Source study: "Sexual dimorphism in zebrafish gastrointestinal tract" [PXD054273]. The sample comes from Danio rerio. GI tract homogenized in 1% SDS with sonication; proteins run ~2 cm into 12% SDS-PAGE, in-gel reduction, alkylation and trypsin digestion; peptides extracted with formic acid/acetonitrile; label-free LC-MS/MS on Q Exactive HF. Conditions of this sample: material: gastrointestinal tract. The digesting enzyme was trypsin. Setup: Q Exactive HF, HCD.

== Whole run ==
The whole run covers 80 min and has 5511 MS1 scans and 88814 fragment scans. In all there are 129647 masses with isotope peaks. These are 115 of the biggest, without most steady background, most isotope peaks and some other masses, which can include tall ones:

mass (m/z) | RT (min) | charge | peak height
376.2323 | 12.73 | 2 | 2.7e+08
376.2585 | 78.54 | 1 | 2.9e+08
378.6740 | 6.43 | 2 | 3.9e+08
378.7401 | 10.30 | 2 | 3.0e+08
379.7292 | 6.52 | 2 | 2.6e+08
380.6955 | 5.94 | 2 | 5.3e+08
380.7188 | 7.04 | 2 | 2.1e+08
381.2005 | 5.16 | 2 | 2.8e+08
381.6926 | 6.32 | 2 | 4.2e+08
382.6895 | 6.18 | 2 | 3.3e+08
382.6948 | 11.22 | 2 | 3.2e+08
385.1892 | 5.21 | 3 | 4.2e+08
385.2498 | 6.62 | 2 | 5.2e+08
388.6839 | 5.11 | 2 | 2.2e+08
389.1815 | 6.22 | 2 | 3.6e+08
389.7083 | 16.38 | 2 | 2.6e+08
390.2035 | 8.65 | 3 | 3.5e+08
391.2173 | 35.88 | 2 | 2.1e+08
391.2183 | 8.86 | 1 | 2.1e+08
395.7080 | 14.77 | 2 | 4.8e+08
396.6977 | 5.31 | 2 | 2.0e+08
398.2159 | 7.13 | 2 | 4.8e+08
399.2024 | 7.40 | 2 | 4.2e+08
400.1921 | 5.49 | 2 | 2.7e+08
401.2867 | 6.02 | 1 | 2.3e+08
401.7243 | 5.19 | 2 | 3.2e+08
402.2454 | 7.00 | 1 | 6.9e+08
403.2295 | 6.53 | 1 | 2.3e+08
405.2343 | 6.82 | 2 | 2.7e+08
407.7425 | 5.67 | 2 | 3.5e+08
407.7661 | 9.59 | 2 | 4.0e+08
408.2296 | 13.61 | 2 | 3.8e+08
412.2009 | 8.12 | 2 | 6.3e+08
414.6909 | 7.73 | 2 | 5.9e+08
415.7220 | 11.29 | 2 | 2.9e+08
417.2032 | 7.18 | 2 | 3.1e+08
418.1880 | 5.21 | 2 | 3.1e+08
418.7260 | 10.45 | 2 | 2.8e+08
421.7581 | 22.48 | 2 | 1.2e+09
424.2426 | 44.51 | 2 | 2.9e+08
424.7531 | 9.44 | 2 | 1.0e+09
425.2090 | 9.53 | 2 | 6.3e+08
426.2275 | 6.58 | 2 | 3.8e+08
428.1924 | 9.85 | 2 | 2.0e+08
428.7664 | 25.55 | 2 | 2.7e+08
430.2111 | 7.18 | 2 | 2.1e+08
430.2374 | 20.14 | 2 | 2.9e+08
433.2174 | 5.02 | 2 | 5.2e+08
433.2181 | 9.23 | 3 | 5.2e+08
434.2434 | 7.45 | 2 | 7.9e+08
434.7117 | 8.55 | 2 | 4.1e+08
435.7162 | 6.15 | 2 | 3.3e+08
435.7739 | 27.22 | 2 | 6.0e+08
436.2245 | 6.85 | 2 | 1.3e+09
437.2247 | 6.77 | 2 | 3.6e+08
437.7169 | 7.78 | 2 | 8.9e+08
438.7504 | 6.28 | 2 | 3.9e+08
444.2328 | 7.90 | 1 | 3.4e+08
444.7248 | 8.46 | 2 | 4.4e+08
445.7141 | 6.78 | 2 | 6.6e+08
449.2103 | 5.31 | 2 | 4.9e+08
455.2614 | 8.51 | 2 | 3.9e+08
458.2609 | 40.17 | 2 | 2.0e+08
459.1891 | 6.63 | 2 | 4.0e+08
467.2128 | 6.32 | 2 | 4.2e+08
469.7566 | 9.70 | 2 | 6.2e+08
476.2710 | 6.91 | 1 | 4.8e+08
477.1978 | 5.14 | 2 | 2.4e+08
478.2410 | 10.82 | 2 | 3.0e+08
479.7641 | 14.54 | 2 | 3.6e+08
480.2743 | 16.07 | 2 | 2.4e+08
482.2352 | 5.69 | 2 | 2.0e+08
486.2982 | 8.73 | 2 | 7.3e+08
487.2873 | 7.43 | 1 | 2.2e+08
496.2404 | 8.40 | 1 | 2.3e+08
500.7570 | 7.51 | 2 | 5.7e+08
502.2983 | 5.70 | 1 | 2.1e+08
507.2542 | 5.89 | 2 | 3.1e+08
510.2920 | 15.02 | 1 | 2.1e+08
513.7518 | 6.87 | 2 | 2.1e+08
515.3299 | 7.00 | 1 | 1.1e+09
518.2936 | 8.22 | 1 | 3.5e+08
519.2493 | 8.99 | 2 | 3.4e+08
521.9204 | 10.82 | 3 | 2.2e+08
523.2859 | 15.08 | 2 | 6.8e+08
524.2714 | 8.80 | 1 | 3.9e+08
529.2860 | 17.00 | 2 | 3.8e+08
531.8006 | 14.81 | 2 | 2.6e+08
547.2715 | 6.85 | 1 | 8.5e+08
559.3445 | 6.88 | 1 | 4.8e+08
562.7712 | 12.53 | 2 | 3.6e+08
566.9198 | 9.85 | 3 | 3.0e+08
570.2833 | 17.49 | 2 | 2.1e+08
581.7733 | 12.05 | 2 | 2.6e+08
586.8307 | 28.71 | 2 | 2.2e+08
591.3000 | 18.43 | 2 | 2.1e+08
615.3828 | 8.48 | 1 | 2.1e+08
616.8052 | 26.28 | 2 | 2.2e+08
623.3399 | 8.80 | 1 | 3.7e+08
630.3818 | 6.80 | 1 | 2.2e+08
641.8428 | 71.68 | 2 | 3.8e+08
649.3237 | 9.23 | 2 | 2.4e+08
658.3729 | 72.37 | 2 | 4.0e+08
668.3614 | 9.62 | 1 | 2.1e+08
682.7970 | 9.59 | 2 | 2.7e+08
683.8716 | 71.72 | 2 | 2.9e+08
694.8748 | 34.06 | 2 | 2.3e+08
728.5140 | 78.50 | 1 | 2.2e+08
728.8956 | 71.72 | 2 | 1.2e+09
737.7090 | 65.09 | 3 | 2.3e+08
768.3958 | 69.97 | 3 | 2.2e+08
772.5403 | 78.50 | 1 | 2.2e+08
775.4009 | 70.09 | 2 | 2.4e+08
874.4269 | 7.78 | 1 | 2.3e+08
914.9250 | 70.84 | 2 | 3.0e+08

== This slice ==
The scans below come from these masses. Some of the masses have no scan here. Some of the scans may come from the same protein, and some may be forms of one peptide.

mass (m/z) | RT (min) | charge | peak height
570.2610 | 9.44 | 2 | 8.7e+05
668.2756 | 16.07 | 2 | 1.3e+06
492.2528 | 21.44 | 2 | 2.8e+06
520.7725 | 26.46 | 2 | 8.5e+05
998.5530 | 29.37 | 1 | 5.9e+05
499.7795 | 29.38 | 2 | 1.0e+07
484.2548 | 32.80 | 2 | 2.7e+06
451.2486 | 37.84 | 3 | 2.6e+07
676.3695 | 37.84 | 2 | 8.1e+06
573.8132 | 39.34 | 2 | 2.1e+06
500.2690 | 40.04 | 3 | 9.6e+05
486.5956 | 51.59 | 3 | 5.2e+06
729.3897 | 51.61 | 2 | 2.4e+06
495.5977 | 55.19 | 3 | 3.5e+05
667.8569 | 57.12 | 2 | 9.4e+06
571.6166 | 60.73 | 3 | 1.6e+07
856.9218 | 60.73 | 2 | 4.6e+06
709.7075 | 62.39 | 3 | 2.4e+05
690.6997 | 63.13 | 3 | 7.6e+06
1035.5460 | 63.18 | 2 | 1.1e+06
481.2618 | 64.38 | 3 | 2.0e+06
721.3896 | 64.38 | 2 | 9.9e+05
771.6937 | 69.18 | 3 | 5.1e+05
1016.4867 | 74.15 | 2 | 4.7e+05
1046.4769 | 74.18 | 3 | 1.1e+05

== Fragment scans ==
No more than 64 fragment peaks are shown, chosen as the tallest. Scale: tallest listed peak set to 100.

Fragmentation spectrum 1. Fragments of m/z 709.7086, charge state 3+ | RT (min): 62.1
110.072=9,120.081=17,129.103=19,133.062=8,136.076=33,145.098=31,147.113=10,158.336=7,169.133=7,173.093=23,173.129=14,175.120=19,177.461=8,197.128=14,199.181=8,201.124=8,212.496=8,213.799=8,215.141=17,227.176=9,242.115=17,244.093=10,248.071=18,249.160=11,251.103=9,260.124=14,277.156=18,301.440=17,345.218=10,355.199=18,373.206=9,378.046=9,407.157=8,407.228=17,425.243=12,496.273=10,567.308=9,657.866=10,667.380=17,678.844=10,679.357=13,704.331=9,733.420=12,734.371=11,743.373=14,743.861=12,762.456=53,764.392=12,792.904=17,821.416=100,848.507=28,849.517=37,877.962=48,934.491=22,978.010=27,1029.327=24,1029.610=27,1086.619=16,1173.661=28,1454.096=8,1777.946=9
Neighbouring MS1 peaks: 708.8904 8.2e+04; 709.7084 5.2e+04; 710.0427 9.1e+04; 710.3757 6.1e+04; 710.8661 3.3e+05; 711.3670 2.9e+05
Ion assignments: 175.120 is y1 +R, 733.420 is y7, 678.844 is y13(2+), 743.373 is y14(2+) +E, 792.904 is y15(2+) +V, 821.416 is y16(2+) +G, 877.962 is y17(2+) +I, 934.491 is y18(2+) +L, 978.010 is y19(2+) +S, 173.093 is b2 +TA, 260.124 is b3 +S, 373.206 is b4 +L, 734.371 is y14-H2O(2+), 242.115 is b3-H2O, 355.199 is b4-H2O, 145.098 is a2, 244.093 is EGG internal, 110.072 is imm(H)
Best hit: TASLIGVEGGH[Carbamidomethyl]SIDSSLGTLR - very low, 20%; or TASLIGVEGGHSID[Carbamidomethyl]SSLGTLR - very low, 15%

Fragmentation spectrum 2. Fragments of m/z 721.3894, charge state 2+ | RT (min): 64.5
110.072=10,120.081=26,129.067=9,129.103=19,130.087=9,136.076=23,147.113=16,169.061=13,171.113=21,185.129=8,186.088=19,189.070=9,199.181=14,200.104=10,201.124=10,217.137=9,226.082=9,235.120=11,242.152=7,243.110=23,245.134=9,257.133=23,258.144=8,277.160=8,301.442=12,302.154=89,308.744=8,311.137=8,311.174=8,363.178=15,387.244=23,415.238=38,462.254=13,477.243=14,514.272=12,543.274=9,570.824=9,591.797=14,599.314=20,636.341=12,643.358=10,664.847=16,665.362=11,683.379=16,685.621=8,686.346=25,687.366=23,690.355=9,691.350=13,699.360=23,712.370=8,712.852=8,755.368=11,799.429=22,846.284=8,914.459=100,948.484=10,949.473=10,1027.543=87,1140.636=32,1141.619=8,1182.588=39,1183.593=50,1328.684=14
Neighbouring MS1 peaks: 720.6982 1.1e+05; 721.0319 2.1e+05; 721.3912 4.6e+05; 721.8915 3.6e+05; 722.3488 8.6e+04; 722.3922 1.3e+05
Ion assignments: 147.113 is y1 +K, 462.254 is y4 +VSE, 599.314 is y5 +H, 686.346 is y6 +S, 799.429 is y7 +L, 914.459 is y8 +D, 1027.543 is y9 +I, 514.272 is y9(2+), 1140.636 is y10 +L, 570.824 is y10(2+), 636.341 is y11(2+) +M, 1328.684 is y12 +G, 664.847 is y12(2+), 171.113 is b2 +IG, 302.154 is b3 +M, 415.238 is b4 +L, 643.358 is b6 +ID, 129.103 is y1-H2O, 130.087 is y1-NH3, 258.144 is y2-H2O, 387.244 is a4, 189.070 is GM internal, 201.124 is LS internal, 217.137 is ML-CO internal, 245.134 is ML internal, 110.072 is imm(H)
Best hit: IGMLIDLSHVSEK - high, 99%

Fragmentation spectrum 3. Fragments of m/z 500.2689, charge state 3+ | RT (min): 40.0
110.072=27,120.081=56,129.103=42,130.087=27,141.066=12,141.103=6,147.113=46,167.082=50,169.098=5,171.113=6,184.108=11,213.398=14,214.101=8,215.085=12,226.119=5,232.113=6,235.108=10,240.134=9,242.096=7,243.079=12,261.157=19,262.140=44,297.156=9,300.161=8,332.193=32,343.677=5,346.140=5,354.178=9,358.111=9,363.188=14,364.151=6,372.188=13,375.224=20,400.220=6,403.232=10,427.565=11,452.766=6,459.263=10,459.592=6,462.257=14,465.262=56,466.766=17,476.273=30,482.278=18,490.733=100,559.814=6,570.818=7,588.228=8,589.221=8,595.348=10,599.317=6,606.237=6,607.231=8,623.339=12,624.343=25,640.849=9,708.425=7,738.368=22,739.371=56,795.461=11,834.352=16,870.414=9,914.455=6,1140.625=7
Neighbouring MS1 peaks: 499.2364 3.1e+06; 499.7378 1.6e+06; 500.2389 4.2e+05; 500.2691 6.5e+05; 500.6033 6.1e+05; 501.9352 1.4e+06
Ion assignments: 147.113 is y1 +K, 363.188 is y3 +SE, 462.257 is y4 +V, 599.317 is y5 +H, 300.161 is y5(2+), 343.677 is y6(2+) +S, 400.220 is y7(2+) +L, 914.455 is y8 +D, 1140.625 is y10 +LI, 570.818 is y10(2+), 171.113 is b2 +IG, 129.103 is y1-H2O, 130.087 is y1-NH3, 110.072 is imm(H)
Best hit: IGM[Carbamidomethyl]LIDLSHVSEK - low, 40%; or [Carbamidomethyl]-IGMLIDLSHVSEK - very low, 30%

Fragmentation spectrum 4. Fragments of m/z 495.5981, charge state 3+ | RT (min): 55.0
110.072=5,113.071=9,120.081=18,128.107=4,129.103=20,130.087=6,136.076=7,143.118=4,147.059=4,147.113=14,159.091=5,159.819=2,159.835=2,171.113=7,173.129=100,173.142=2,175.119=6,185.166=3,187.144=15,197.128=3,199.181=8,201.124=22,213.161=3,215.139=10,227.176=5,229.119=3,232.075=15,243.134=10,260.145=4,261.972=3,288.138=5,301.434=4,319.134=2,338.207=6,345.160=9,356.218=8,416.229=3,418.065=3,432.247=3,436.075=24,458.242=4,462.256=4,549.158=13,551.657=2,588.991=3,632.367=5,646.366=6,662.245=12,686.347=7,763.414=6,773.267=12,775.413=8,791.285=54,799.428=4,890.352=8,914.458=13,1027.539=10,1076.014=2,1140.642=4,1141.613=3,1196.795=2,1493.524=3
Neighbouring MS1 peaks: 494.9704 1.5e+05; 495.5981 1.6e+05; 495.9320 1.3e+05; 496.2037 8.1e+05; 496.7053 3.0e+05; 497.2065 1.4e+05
Compared with scan 2, the neutral mass is about 43.01 Da heavier. The peaks in common include that scan's y1, y4, y8, y9 and y10. Moved by the same mass: that scan's b3 to 345.160, b4 to 458.242.
Ion assignments: 147.113 is y1 +K, 462.256 is y4 +VSE, 914.458 is y8, 1027.539 is y9 +I, 1140.642 is y10 +L, 345.160 is b3 +[Carbamyl]-IGM, 458.242 is b4 +L, 686.347 is b6 +ID, 799.428 is b7 +L, 130.087 is y1-NH3, 129.103 is a1, 110.072 is imm(H)
Best hit: [Carbamyl]-IGMLIDLSHVSEK - low, 60%

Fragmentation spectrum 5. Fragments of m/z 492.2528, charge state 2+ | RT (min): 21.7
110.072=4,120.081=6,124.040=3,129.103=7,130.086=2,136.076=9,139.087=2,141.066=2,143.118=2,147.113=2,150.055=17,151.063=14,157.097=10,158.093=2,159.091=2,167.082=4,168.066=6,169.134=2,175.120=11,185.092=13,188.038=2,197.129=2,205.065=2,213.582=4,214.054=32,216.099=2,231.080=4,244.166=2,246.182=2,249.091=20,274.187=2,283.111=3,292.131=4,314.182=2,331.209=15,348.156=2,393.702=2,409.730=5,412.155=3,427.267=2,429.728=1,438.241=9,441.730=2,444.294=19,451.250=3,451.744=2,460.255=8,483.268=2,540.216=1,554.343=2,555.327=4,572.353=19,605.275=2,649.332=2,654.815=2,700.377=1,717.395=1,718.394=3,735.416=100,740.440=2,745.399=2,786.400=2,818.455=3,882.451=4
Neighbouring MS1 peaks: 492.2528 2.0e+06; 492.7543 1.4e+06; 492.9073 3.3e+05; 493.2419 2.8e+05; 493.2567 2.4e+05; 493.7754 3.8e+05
Ion assignments: 175.120 is y1 +R, 274.187 is y2 +V, 331.209 is y3 +G, 444.294 is y4 +L, 572.353 is y5 +Q, 735.416 is y6 +Y, 882.451 is y7 +M[Oxidation], 441.730 is y7(2+), 249.091 is b2 +TM[Oxidation], 412.155 is b3 +Y, 540.216 is b4 +Q, 158.093 is y1-NH3, 314.182 is y3-NH3, 427.267 is y4-NH3, 555.327 is y5-NH3, 718.394 is y6-NH3, 818.455 is y7-CH4SO, 409.730 is y7-CH4SO(2+), 185.092 is b2-CH4SO, 231.080 is b2-H2O, 348.156 is b3-CH4SO, 460.255 is prec-CH4SO(2+), 129.103 is GV-CO internal, 157.097 is GV internal, 292.131 is YQ internal, 136.076 is imm(Y)
Best hit: TM[Oxidation]YQLGVR - high, 99%

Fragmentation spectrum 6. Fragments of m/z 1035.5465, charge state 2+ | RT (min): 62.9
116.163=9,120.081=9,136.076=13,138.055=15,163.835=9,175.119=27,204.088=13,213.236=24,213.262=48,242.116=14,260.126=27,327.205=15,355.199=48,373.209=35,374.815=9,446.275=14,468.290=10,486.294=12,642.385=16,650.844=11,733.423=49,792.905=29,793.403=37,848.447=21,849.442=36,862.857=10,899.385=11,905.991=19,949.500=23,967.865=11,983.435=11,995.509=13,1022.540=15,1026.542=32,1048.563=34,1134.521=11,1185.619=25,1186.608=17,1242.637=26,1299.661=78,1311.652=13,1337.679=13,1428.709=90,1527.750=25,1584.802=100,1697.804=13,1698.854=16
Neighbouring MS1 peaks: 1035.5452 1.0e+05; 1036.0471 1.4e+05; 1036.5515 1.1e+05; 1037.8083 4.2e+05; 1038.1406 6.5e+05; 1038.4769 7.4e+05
Ion assignments: 175.119 is y1 +R, 446.275 is y4 +GTL, 733.423 is y7 +SSL, 848.447 is y8 +D, 1048.563 is y10 +SI, 1185.619 is y11 +H, 1242.637 is y12 +G, 1299.661 is y13 +G, 1428.709 is y14 +E, 1584.802 is y16 +GV, 792.905 is y16(2+), 849.442 is y17(2+) +I, 905.991 is y18(2+) +L, 949.500 is y19(2+) +S, 260.126 is b3 +TAS, 373.209 is b4 +L, 486.294 is b5 +I, 642.385 is b7 +GV, 1022.540 is b11, 1337.679 is b14 +SID, 242.116 is b3-H2O, 355.199 is b4-H2O, 468.290 is b5-H2O, 1026.542 is prec-H2O(2+), 793.403 is y16(2+) 13C
Best hit: TASLIGVEGGHSIDSSLGTLR - high, 99%

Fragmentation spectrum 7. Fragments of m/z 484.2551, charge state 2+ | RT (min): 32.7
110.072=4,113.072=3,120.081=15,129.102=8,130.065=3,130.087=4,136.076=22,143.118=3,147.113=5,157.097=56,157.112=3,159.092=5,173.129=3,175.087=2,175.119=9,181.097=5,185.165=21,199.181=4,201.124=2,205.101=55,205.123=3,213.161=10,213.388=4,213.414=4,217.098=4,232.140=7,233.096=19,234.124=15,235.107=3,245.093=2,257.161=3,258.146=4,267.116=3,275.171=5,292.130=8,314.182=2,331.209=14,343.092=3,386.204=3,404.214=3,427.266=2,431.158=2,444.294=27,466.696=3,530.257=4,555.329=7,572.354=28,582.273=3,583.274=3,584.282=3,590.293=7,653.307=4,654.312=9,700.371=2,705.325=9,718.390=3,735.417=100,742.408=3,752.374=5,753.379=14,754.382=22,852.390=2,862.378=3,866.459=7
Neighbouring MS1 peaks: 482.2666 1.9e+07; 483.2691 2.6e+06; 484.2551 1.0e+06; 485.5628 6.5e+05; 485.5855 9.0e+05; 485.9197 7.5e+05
Compared with scan 5, the neutral mass is about 16.00 Da lighter. Shared peaks include that scan's y1, y3, y4, y5 and y6. Shifted by that mass: scan 5's b2 to 233.096, y7 to 866.459.
Ion assignments: 175.119 is y1 +R, 331.209 is y3 +GV, 444.294 is y4 +L, 572.354 is y5 +Q, 735.417 is y6 +Y, 866.459 is y7 +M, 233.096 is b2 +TM, 257.161 is y2-NH3, 314.182 is y3-NH3, 427.266 is y4-NH3, 555.329 is y5-NH3, 718.390 is y6-NH3, 205.101 is a2, 129.102 is GV-CO internal, 157.097 is GV internal, 292.130 is YQ internal, 136.076 is imm(Y)
Best hit: TMYQLGVR - high, 99%
Probable second peptide in the scan: NFDWEQK, charge 2, m/z 483.72; its peaks: 147.113 is y1, 275.171 is y2, 404.214 is y3, 590.293 is y4, 705.325 is y5, 852.390 is y6

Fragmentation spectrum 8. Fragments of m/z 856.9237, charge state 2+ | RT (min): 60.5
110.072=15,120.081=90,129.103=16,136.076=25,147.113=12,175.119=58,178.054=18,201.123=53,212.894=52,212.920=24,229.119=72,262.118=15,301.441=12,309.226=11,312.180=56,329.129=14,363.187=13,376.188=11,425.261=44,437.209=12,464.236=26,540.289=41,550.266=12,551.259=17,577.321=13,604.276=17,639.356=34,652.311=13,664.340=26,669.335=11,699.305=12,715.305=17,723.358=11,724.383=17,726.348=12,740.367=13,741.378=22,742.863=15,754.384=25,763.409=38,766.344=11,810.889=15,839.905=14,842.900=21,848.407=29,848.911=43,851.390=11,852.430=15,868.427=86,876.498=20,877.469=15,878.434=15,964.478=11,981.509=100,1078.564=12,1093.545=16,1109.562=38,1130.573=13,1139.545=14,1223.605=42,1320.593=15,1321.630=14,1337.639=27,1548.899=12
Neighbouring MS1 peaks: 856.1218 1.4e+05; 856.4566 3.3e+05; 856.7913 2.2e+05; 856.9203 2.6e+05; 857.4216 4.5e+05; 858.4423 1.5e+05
Ion assignments: 175.119 is y1 +R, 312.180 is y2 +H, 425.261 is y3 +L, 540.289 is y4 +D, 639.356 is y5 +V, 754.384 is y6 +D, 868.427 is y7 +N, 981.509 is y8 +L, 1109.562 is y9 +Q, 1223.605 is y10 +N, 1337.639 is y11 +N, 669.335 is y11(2+), 742.863 is y12(2+) +F, 229.119 is b2 +DL, 376.188 is b3 +F, 604.276 is b5 +NN, 851.390 is y7-NH3, 964.478 is y8-NH3, 715.305 is b6-NH3, 201.123 is a2, 848.407 is prec-NH3(2+), 262.118 is FN internal, 110.072 is imm(H), 120.081 is imm(F), 848.911 is prec-NH3(2+) 13C
Best hit: DLFNNQLNDVDLHR - high, 99%

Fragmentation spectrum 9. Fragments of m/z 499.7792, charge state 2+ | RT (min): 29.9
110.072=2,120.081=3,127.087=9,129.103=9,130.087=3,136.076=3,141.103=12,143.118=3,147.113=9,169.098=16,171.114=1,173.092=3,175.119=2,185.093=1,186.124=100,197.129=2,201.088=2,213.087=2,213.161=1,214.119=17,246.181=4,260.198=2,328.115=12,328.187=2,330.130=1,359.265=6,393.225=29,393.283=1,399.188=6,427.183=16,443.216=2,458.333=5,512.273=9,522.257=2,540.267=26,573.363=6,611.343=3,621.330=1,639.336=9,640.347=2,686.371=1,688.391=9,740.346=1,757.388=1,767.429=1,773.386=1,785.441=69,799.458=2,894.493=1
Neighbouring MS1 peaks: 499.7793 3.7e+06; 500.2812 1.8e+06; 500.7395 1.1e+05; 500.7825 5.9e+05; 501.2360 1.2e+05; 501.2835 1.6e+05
Ion assignments: 147.113 is y1 +K, 246.181 is y2 +V, 359.265 is y3 +L, 458.333 is y4 +V, 573.363 is y5 +D, 688.391 is y6 +D, 785.441 is y7 +P, 393.225 is y7(2+), 214.119 is b2 +NV, 129.103 is y1-H2O, 130.087 is y1-NH3, 767.429 is y7-H2O, 186.124 is a2, 185.093 is PD-CO internal, 197.129 is VP internal, 213.087 is PD internal, 213.161 is VL internal, 328.115 is PDD internal, 328.187 is DVL internal, 330.130 is DDV internal, 427.183 is VPDD internal, 443.216 is DDVL internal, 540.267 is PDDVL internal, 639.336 is PDDVLV internal
Best hit: NVPDDVLVK - high, 99%

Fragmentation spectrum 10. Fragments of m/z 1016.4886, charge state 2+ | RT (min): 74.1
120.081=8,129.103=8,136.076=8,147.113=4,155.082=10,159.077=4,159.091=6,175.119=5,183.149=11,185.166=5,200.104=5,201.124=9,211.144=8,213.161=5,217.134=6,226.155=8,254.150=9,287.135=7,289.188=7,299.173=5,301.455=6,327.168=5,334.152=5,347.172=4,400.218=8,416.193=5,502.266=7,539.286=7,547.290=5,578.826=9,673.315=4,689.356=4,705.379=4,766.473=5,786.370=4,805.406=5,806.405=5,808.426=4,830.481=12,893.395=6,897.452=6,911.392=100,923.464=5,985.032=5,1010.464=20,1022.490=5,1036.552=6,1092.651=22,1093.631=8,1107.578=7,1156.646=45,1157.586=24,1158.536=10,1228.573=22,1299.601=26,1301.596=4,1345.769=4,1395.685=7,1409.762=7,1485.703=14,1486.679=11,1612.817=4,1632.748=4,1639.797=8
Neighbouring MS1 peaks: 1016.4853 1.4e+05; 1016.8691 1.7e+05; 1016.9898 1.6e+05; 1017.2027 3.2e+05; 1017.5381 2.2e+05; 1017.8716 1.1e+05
Ion assignments: 147.113 is y1 +K, 539.286 is y4 +TQY, 911.392 is y7 +PC[Carbamidomethyl]D, 1010.464 is y8 +V, 1228.573 is y10 +AF, 1299.601 is y11 +A, 1485.703 is y12 +W, 1632.748 is y13 +F, 201.124 is b2 +LS, 400.218 is b4 +AQ, 547.290 is b5 +F, 129.103 is y1-H2O, 893.395 is y7-H2O, 254.150 is b3-H2O, 159.077 is SA internal, 200.104 is AQ internal, 287.135 is SAQ internal, 334.152 is FW internal, 347.172 is AQF internal, 120.081 is imm(F), 136.076 is imm(Y), 159.091 is imm(W)
Best hit: LSAQFWAAFVPC[Carbamidomethyl]DTQYK - high, 99%

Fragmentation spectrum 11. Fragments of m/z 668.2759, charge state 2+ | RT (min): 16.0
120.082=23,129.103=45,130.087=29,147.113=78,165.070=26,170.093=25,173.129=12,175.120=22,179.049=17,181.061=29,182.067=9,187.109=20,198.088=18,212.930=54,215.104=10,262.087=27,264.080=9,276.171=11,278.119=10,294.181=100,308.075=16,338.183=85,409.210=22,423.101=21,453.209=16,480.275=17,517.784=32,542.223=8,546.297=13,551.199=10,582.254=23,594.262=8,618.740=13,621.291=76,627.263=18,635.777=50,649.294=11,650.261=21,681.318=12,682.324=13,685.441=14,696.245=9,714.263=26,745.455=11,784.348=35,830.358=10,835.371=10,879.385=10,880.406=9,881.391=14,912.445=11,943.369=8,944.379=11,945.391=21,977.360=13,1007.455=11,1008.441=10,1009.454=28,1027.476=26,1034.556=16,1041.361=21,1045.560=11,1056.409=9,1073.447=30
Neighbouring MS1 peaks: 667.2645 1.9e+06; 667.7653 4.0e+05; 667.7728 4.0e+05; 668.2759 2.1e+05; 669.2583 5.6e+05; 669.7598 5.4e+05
Ion assignments: 147.113 is y1 +K, 294.181 is y2 +F, 409.210 is y3 +D, 621.291 is y5 +PD, 784.348 is y6 +Y, 912.445 is y7 +K, 1027.476 is y8 +D, 594.262 is y9(2+) +C[Carbamidomethyl], 308.075 is b2 +M[Oxidation]C[Carbamidomethyl], 423.101 is b3 +D, 551.199 is b4 +K, 714.263 is b5 +Y, 1041.361 is b8 +PDD, 129.103 is y1-H2O, 130.087 is y1-NH3, 276.171 is y2-H2O, 1009.454 is y8-H2O, 650.261 is b5-CH4SO, 696.245 is b5-H2O, 635.777 is prec-CH4SO(2+), 120.082 is imm(F)
Best hit: M[Oxidation]C[Carbamidomethyl]DKYPDDFK at M+1 - high, 99%

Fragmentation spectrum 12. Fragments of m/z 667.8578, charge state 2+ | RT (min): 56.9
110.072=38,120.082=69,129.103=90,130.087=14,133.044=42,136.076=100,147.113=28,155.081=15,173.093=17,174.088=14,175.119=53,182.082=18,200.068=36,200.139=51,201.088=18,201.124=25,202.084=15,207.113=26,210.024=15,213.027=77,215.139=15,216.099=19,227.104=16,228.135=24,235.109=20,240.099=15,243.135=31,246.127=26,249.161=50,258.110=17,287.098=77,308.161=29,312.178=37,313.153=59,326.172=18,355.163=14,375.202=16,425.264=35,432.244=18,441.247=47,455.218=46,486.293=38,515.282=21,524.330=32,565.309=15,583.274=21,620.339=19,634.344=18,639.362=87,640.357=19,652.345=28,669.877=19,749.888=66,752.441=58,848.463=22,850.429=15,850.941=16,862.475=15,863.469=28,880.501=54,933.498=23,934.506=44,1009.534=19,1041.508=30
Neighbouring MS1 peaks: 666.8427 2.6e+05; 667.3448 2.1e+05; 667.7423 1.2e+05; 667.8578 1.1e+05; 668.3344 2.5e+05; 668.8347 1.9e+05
Ion assignments: 175.119 is y1 +R, 312.178 is y2 +H, 425.264 is y3 +I, 524.330 is y4 +V, 639.362 is y5 +D, 752.441 is y6 +I, 880.501 is y7 +Q, 1009.534 is y8 +E, 326.172 is b3 +[Gln->pyro-Glu]-QTL, 455.218 is b4 +E, 583.274 is b5 +Q, 862.475 is y7-H2O, 863.469 is y7-NH3, 432.244 is y7-NH3(2+), 308.161 is b3-H2O, 110.072 is imm(H)
Best hit: [Gln->pyro-Glu]-QTLEQIDVIHR - high, 99%

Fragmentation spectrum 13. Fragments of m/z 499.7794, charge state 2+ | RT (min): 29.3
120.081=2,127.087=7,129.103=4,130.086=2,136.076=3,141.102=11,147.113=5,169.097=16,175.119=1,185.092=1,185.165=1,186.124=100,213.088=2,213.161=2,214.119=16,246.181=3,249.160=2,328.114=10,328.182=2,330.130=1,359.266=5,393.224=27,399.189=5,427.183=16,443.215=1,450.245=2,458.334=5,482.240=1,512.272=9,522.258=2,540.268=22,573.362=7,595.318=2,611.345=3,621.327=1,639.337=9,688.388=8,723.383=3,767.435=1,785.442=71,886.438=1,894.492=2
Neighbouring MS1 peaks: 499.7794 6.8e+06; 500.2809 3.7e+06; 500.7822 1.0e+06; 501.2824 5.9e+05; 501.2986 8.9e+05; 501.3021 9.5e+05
The same precursor as scan 9. Shared peaks include that scan's y1, y2, y3, y4, y5, y6, y7 and y7(2+).
Ion assignments: 147.113 is y1 +K, 246.181 is y2 +V, 359.266 is y3 +L, 458.334 is y4 +V, 573.362 is y5 +D, 688.388 is y6 +D, 785.442 is y7 +P, 393.224 is y7(2+), 214.119 is b2 +NV, 129.103 is y1-H2O, 130.086 is y1-NH3, 767.435 is y7-H2O, 186.124 is a2, 185.092 is PD-CO internal, 185.165 is VL-CO internal, 213.088 is PD internal, 213.161 is VL internal, 328.114 is PDD internal, 330.130 is DDV internal, 427.183 is VPDD internal, 443.215 is DDVL internal, 540.268 is PDDVL internal, 639.337 is PDDVLV internal
Best hit: NVPDDVLVK - high, 99%

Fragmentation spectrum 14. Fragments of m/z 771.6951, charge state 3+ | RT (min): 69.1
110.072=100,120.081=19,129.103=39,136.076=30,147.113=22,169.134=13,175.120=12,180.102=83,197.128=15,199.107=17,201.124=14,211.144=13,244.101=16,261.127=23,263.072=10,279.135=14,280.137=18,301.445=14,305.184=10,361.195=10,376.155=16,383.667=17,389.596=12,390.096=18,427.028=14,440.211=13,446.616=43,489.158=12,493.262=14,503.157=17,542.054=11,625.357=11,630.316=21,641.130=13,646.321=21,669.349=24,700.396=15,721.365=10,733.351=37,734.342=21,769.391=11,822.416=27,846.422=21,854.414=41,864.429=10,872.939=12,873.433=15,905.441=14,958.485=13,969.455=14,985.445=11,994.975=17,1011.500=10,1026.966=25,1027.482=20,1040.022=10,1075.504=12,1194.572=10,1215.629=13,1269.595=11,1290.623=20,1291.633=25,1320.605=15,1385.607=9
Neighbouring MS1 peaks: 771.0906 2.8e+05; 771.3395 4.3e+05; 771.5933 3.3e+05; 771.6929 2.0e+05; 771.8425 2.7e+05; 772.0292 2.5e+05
Ion assignments: 175.120 is y1 +R, 733.351 is y5, 846.422 is y6 +L, 1075.504 is y8 +ND, 1269.595 is y10 +GH, 854.414 is y14(2+), 969.455 is y16(2+) +ET, 1026.966 is y17(2+) +D, 261.127 is b2 +LM[Oxidation], 376.155 is b3 +D, 669.349 is y5-CH4SO, 1011.500 is y8-CH4SO, 1320.605 is y11-CH4SO, 822.416 is y14-CH4SO(2+), 994.975 is y17-CH4SO(2+), 197.128 is b2-CH4SO, 110.072 is imm(H)
Best hit: LM[Oxidation]DETPLIDGHNDLPWQM[Oxidation]R - fairly high, 90%

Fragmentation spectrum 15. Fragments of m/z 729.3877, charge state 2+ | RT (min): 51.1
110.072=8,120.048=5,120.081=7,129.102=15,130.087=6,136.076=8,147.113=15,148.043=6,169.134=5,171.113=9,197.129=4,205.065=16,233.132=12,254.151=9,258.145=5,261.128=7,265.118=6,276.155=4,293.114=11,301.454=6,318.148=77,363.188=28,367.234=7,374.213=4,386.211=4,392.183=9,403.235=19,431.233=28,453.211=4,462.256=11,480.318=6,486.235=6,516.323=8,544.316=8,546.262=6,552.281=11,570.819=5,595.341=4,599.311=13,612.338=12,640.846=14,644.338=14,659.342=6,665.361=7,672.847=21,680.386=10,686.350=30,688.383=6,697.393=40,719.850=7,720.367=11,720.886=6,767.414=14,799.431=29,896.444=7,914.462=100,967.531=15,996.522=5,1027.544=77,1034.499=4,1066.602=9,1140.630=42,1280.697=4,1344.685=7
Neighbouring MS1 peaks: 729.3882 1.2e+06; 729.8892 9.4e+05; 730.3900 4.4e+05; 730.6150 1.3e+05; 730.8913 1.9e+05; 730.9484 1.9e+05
Against scan 2, this peptide measures about 16.00 Da heavier. Shared peaks include scan 2's y4, y5, y6, y7, y8, y9, y10 and y10(2+). Shifted by that mass, divided by the ion's charge: scan 2's b3 to 318.148, b4 to 431.233, b6 to 659.342, y11(2+) to 644.338, y12 to 1344.685.
Ion assignments: 147.113 is y1 +K, 276.155 is y2 +E, 363.188 is y3 +S, 462.256 is y4 +V, 599.311 is y5 +H, 686.350 is y6 +S, 799.431 is y7 +L, 914.462 is y8 +D, 1027.544 is y9 +I, 1140.630 is y10 +L, 570.819 is y10(2+), 644.338 is y11(2+) +M[Oxidation], 1344.685 is y12 +G, 672.847 is y12(2+), 171.113 is b2 +IG, 318.148 is b3 +M[Oxidation], 431.233 is b4 +L, 544.316 is b5 +I, 659.342 is b6 +D, 996.522 is b9 +LSH, 129.102 is y1-H2O, 130.087 is y1-NH3, 258.145 is y2-H2O, 896.444 is y8-H2O, 612.338 is y11-CH4SO(2+), 640.846 is y12-CH4SO(2+), 254.151 is b3-CH4SO, 367.234 is b4-CH4SO, 480.318 is b5-CH4SO, 403.235 is a4, 516.323 is a5, 697.393 is prec-CH4SO(2+), 205.065 is GM[Oxidation] internal, 233.132 is M[Oxidation]L-CO internal, 261.128 is M[Oxidation]L internal, 374.213 is M[Oxidation]LI internal, 453.211 is DLSH internal, 110.072 is imm(H)
Best hit: IGM[Oxidation]LIDLSHVSEK - high, 99%

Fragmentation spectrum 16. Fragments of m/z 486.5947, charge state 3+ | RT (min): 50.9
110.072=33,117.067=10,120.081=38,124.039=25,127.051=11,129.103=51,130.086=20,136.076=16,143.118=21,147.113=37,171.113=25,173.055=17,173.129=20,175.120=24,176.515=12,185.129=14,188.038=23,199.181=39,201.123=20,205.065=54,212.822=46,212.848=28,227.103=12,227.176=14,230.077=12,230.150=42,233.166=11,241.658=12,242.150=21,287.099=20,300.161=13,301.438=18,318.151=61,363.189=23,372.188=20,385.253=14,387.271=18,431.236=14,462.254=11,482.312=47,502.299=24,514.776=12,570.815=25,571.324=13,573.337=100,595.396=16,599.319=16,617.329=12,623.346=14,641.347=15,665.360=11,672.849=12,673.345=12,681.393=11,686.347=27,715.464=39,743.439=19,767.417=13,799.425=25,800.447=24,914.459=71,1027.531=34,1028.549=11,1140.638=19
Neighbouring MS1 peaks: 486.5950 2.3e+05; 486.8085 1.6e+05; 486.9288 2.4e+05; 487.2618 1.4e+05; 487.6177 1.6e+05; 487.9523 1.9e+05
Same neutral mass as scan 15, at another charge and at about the same time. Recurring here: that scan's y5, y6, y7, y8, y9, y10, y10(2+) and y12(2+).
Ion assignments: 147.113 is y1 +K, 363.189 is y3 +SE, 462.254 is y4 +V, 599.319 is y5 +H, 300.161 is y5(2+), 686.347 is y6 +S, 799.425 is y7 +L, 914.459 is y8 +D, 1027.531 is y9 +I, 1140.638 is y10 +L, 570.815 is y10(2+), 672.849 is y12(2+) +GM[Oxidation], 171.113 is b2 +IG, 318.151 is b3 +M[Oxidation], 431.236 is b4 +L, 129.103 is y1-H2O, 130.086 is y1-NH3, 143.118 is a2, 110.072 is imm(H), 673.345 is y12(2+) 13C
Best hit: IGM[Oxidation]LIDLSHVSEK - high, 99%

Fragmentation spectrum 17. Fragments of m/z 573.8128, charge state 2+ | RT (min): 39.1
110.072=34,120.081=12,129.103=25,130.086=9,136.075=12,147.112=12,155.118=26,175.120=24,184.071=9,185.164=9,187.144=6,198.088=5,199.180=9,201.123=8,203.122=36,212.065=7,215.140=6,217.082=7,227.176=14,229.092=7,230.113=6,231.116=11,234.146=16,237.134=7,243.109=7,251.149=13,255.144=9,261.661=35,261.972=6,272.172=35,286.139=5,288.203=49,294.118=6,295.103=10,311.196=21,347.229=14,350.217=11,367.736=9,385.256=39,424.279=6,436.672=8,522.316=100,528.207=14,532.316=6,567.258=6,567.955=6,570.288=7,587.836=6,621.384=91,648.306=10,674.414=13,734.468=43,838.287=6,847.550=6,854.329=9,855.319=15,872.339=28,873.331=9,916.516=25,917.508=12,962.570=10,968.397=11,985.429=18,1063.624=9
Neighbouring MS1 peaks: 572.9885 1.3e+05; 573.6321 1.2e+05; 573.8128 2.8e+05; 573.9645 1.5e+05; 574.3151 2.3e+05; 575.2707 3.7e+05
Ion assignments: 147.112 is y1 +K, 234.146 is y2 +S, 347.229 is y3 +I, 674.414 is y6 +VLD, 916.516 is y8 +NQ, 231.116 is b2 +VM, 129.103 is y1-H2O, 130.086 is y1-NH3, 203.122 is a2
Best hit: VMNQVLDISK - fairly high, 90%

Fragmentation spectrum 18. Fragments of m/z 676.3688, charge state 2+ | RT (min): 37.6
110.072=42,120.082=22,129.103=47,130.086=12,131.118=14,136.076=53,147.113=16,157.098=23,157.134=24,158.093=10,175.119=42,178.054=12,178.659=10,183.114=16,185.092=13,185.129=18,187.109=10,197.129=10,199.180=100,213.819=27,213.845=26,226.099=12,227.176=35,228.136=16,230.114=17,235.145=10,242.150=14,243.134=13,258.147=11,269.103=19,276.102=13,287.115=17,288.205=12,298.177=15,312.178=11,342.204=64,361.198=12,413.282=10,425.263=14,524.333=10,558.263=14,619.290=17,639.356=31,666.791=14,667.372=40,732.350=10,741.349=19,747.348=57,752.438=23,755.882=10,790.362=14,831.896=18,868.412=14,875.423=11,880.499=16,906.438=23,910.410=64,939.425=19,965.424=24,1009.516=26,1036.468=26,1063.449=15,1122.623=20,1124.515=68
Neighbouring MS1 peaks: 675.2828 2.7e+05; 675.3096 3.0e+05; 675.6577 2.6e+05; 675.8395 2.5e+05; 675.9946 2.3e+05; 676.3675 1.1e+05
Against scan 12, this peptide measures about 17.02 Da heavier. Shared peaks include scan 12's y1, y2, y3, y4, y5, y6 and y7.
Ion assignments: 175.119 is y1 +R, 312.178 is y2 +H, 425.263 is y3 +I, 524.333 is y4 +V, 639.356 is y5 +D, 752.438 is y6 +I, 880.499 is y7 +Q, 1122.623 is y9 +LE, 230.114 is b2 +QT, 158.093 is y1-NH3, 667.372 is prec-H2O(2+), 110.072 is imm(H)
Best hit: QTLEQIDVIHR - high, 99%

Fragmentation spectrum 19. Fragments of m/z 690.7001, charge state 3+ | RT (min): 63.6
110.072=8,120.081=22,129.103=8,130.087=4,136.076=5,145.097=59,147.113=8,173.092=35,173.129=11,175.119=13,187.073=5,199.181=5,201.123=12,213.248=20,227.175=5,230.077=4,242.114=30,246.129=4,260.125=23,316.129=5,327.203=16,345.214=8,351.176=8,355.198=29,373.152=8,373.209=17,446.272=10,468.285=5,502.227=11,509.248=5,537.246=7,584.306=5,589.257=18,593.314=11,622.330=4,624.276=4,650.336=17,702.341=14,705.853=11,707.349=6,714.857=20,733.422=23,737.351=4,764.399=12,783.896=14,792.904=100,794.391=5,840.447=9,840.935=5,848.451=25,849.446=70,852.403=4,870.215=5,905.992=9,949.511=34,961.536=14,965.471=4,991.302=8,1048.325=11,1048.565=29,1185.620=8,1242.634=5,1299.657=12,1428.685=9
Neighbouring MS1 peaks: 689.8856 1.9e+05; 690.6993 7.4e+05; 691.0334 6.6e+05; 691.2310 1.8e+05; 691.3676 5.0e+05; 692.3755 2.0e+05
Same neutral mass as scan 6, at another charge. Recurring here: that scan's y10, y11, y12, y13, y16(2+), y17(2+), y18(2+) and y19(2+).
Ion assignments: 175.119 is y1 +R, 446.272 is y4 +GTL, 733.422 is y7 +SSL, 848.451 is y8 +D, 961.536 is y9 +I, 1048.565 is y10 +S, 1185.620 is y11 +H, 593.314 is y11(2+), 1242.634 is y12 +G, 1299.657 is y13 +G, 650.336 is y13(2+), 714.857 is y14(2+) +E, 764.399 is y15(2+) +V, 792.904 is y16(2+) +G, 849.446 is y17(2+) +I, 905.992 is y18(2+) +L, 949.511 is y19(2+) +S, 173.092 is b2 +TA, 260.125 is b3 +S, 373.209 is b4 +L, 584.306 is y11-H2O(2+), 705.853 is y14-H2O(2+), 783.896 is y16-H2O(2+), 840.447 is y17-H2O(2+), 840.935 is y17-NH3(2+), 242.114 is b3-H2O, 355.198 is b4-H2O, 468.285 is b5-H2O, 145.097 is a2, 345.214 is a4, 173.129 is SL-CO internal, 187.073 is EG internal, 199.181 is LI-CO internal, 201.123 is SL internal, 227.175 is LI internal, 110.072 is imm(H)
Best hit: TASLIGVEGGHSIDSSLGTLR - high, 99%

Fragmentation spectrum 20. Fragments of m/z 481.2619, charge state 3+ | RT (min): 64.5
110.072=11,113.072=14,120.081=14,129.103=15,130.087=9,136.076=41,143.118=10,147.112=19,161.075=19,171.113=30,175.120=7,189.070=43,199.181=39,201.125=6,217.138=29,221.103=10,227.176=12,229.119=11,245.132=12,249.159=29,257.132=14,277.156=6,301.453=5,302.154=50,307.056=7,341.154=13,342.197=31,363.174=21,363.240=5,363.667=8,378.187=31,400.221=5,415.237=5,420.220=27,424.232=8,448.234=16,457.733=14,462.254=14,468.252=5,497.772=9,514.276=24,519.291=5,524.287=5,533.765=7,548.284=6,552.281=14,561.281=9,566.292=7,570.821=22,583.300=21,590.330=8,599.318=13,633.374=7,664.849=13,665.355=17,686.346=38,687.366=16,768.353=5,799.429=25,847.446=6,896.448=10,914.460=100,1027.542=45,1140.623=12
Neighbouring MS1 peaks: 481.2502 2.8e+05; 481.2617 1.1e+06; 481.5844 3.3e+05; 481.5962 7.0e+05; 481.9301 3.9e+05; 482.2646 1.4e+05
Same neutral mass as scan 2, at another charge and at about the same time. Shared peaks include scan 2's y6, y7, y8, y9, y9(2+), y10, y10(2+) and y12(2+).
Ion assignments: 147.112 is y1 +K, 462.254 is y4 +VSE, 599.318 is y5 +H, 686.346 is y6 +S, 799.429 is y7 +L, 400.221 is y7(2+), 914.460 is y8 +D, 457.733 is y8(2+), 1027.542 is y9 +I, 514.276 is y9(2+), 1140.623 is y10 +L, 570.821 is y10(2+), 664.849 is y12(2+) +GM, 171.113 is b2 +IG, 302.154 is b3 +M, 415.237 is b4 +L, 129.103 is y1-H2O, 130.087 is y1-NH3, 896.448 is y8-H2O, 143.118 is a2, 161.075 is GM-CO internal, 189.070 is GM internal, 199.181 is LI-CO internal, 201.125 is LS internal, 217.138 is ML-CO internal, 227.176 is LI internal, 229.119 is ID internal, 245.132 is ML internal, 110.072 is imm(H), 665.355 is y12(2+) 13C
Best hit: IGMLIDLSHVSEK - high, 99%

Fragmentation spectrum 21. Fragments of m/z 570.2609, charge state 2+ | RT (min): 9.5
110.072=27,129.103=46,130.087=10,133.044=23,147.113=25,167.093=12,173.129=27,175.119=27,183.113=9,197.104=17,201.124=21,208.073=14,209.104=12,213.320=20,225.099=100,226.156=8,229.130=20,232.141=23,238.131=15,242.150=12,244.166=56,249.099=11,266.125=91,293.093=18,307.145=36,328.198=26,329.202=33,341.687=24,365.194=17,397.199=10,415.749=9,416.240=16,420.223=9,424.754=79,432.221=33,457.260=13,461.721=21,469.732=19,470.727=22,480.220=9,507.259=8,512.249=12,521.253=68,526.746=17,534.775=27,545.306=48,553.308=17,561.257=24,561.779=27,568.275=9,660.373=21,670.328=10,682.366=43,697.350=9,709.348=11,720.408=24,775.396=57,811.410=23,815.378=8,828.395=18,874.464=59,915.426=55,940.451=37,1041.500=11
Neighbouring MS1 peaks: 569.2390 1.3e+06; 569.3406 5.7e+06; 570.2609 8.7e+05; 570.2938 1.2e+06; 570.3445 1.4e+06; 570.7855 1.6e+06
Ion assignments: 147.113 is y1 +K, 307.145 is y2 +C[Carbamidomethyl], 507.259 is y4 +SI, 670.328 is y5 +Y, 828.395 is y7 +SA, 915.426 is y8 +S, 526.746 is y9(2+) +H, 225.099 is b2 +SH, 129.103 is y1-H2O, 130.087 is y1-NH3, 815.378 is b8-H2O, 197.104 is a2, 561.257 is prec-H2O(2+), 110.072 is imm(H), 133.044 is imm(C(cam))
Best hit: SHSSAYSIC[Carbamidomethyl]K - high, 99%

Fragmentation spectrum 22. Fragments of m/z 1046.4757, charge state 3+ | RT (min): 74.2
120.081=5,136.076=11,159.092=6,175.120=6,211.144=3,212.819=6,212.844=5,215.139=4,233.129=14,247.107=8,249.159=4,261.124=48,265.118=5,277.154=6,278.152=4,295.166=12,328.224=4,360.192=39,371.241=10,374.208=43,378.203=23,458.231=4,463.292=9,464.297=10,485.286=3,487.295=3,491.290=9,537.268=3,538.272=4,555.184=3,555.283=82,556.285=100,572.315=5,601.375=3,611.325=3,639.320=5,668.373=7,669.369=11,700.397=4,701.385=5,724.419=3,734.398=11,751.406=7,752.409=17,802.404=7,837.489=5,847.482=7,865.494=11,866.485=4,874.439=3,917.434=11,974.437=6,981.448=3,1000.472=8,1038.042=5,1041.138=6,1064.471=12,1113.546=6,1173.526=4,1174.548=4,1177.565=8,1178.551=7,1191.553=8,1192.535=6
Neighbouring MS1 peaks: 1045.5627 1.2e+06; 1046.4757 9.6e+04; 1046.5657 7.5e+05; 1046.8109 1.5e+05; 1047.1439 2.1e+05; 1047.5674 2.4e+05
Ion assignments: 175.120 is y1 +R, 371.241 is y3 +PV, 485.286 is y4 +N, 572.315 is y5 +S, 802.404 is y7 +TE, 917.434 is y8 +D, 1064.471 is y9 +M[Oxidation], 1177.565 is y10 +L, 277.154 is b2 +YL, 378.203 is b3 +T, 491.290 is b4 +L, 1191.553 is b10, 555.283 is y5-NH3, 278.152 is y5-NH3(2+), 1000.472 is y9-CH4SO, 360.192 is b3-H2O, 1173.526 is b10-H2O, 249.159 is a2, 463.292 is a4, 328.224 is LTL internal, 136.076 is imm(Y), 159.092 is imm(W)
Best hit: YLTLTHSC[Carbamidomethyl]NTPWADNWLM[Oxidation]DTESNPVR - fairly high, 90%

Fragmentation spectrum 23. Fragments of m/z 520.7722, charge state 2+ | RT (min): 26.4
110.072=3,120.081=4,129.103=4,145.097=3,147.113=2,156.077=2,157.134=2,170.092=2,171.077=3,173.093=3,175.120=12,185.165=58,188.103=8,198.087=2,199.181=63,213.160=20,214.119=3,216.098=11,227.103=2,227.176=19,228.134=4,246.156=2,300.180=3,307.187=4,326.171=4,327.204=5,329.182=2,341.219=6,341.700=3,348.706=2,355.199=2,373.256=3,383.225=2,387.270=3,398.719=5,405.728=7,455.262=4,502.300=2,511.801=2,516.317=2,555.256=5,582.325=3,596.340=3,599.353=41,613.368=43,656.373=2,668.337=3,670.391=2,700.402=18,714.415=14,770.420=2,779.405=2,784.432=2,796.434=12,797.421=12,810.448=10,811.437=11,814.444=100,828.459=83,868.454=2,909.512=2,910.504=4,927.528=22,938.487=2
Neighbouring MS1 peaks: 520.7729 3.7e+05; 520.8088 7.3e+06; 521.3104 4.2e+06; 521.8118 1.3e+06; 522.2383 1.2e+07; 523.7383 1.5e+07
Ion assignments: 156.077 is y1 +H, 555.256 is y6, 668.337 is y7 +I, 868.454 is y9 +SL, 173.093 is b2 +TA, 828.459 is b9, 355.199 is b4-H2O, 810.448 is b9-H2O, 145.097 is a2, 110.072 is imm(H)
Best hit: TASLIGVEGGH - fairly high, 90%

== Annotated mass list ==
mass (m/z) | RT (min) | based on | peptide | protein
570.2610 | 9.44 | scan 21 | SHSSAYSIC[Carbamidomethyl]K | dpep1
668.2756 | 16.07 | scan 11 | M[Oxidation]C[Carbamidomethyl]DKYPDDFK at M+1 | dpep1
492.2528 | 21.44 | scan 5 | TM[Oxidation]YQLGVR | dpep1
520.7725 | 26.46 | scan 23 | TASLIGVEGGH | dpep1
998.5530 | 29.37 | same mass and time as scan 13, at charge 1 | NVPDDVLVK | dpep1
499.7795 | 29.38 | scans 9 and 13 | NVPDDVLVK | dpep1
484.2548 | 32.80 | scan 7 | TMYQLGVR | dpep1
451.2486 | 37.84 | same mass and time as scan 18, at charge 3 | QTLEQIDVIHR | dpep1
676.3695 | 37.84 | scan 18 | QTLEQIDVIHR | dpep1
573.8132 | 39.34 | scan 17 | VMNQVLDISK | dpep1
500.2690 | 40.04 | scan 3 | IGM[Carbamidomethyl]LIDLSHVSEK (only a guess) | dpep1, if the peptide is right
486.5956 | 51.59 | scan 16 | IGM[Oxidation]LIDLSHVSEK | dpep1
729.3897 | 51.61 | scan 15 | IGM[Oxidation]LIDLSHVSEK | dpep1
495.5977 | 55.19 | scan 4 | [Carbamyl]-IGMLIDLSHVSEK (uncertain) | dpep1, if the peptide is right
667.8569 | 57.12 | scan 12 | [Gln->pyro-Glu]-QTLEQIDVIHR | dpep1
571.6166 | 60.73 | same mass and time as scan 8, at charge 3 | DLFNNQLNDVDLHR | dpep1
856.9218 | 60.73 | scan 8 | DLFNNQLNDVDLHR | dpep1
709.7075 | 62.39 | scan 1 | TASLIGVEGGH[Carbamidomethyl]SIDSSLGTLR (only a guess) | dpep1, if the peptide is right
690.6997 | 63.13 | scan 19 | TASLIGVEGGHSIDSSLGTLR | dpep1
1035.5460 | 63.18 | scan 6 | TASLIGVEGGHSIDSSLGTLR | dpep1
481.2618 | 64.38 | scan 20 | IGMLIDLSHVSEK | dpep1
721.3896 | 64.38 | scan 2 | IGMLIDLSHVSEK | dpep1
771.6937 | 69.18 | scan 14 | LM[Oxidation]DETPLIDGHNDLPWQM[Oxidation]R | dpep1
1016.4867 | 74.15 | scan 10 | LSAQFWAAFVPC[Carbamidomethyl]DTQYK | dpep1
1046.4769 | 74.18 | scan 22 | YLTLTHSC[Carbamidomethyl]NTPWADNWLM[Oxidation]DTESNPVR | dpep1

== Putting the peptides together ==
- Scans 2, 5, 6, 7, 8, 9, 10, 11, 12, 13, 14, 15, 16, 17, 18, 19, 20, 21, 22 and 23: 13 peptides of Dipeptidase (dpep1, F1QFU9). These scans cover residues 31-63, 79-95, 100-120, 137-191, 209-231, 237-246 and 250-258 of its 414 residues. Scans 1, 3 and 4 may belong here too.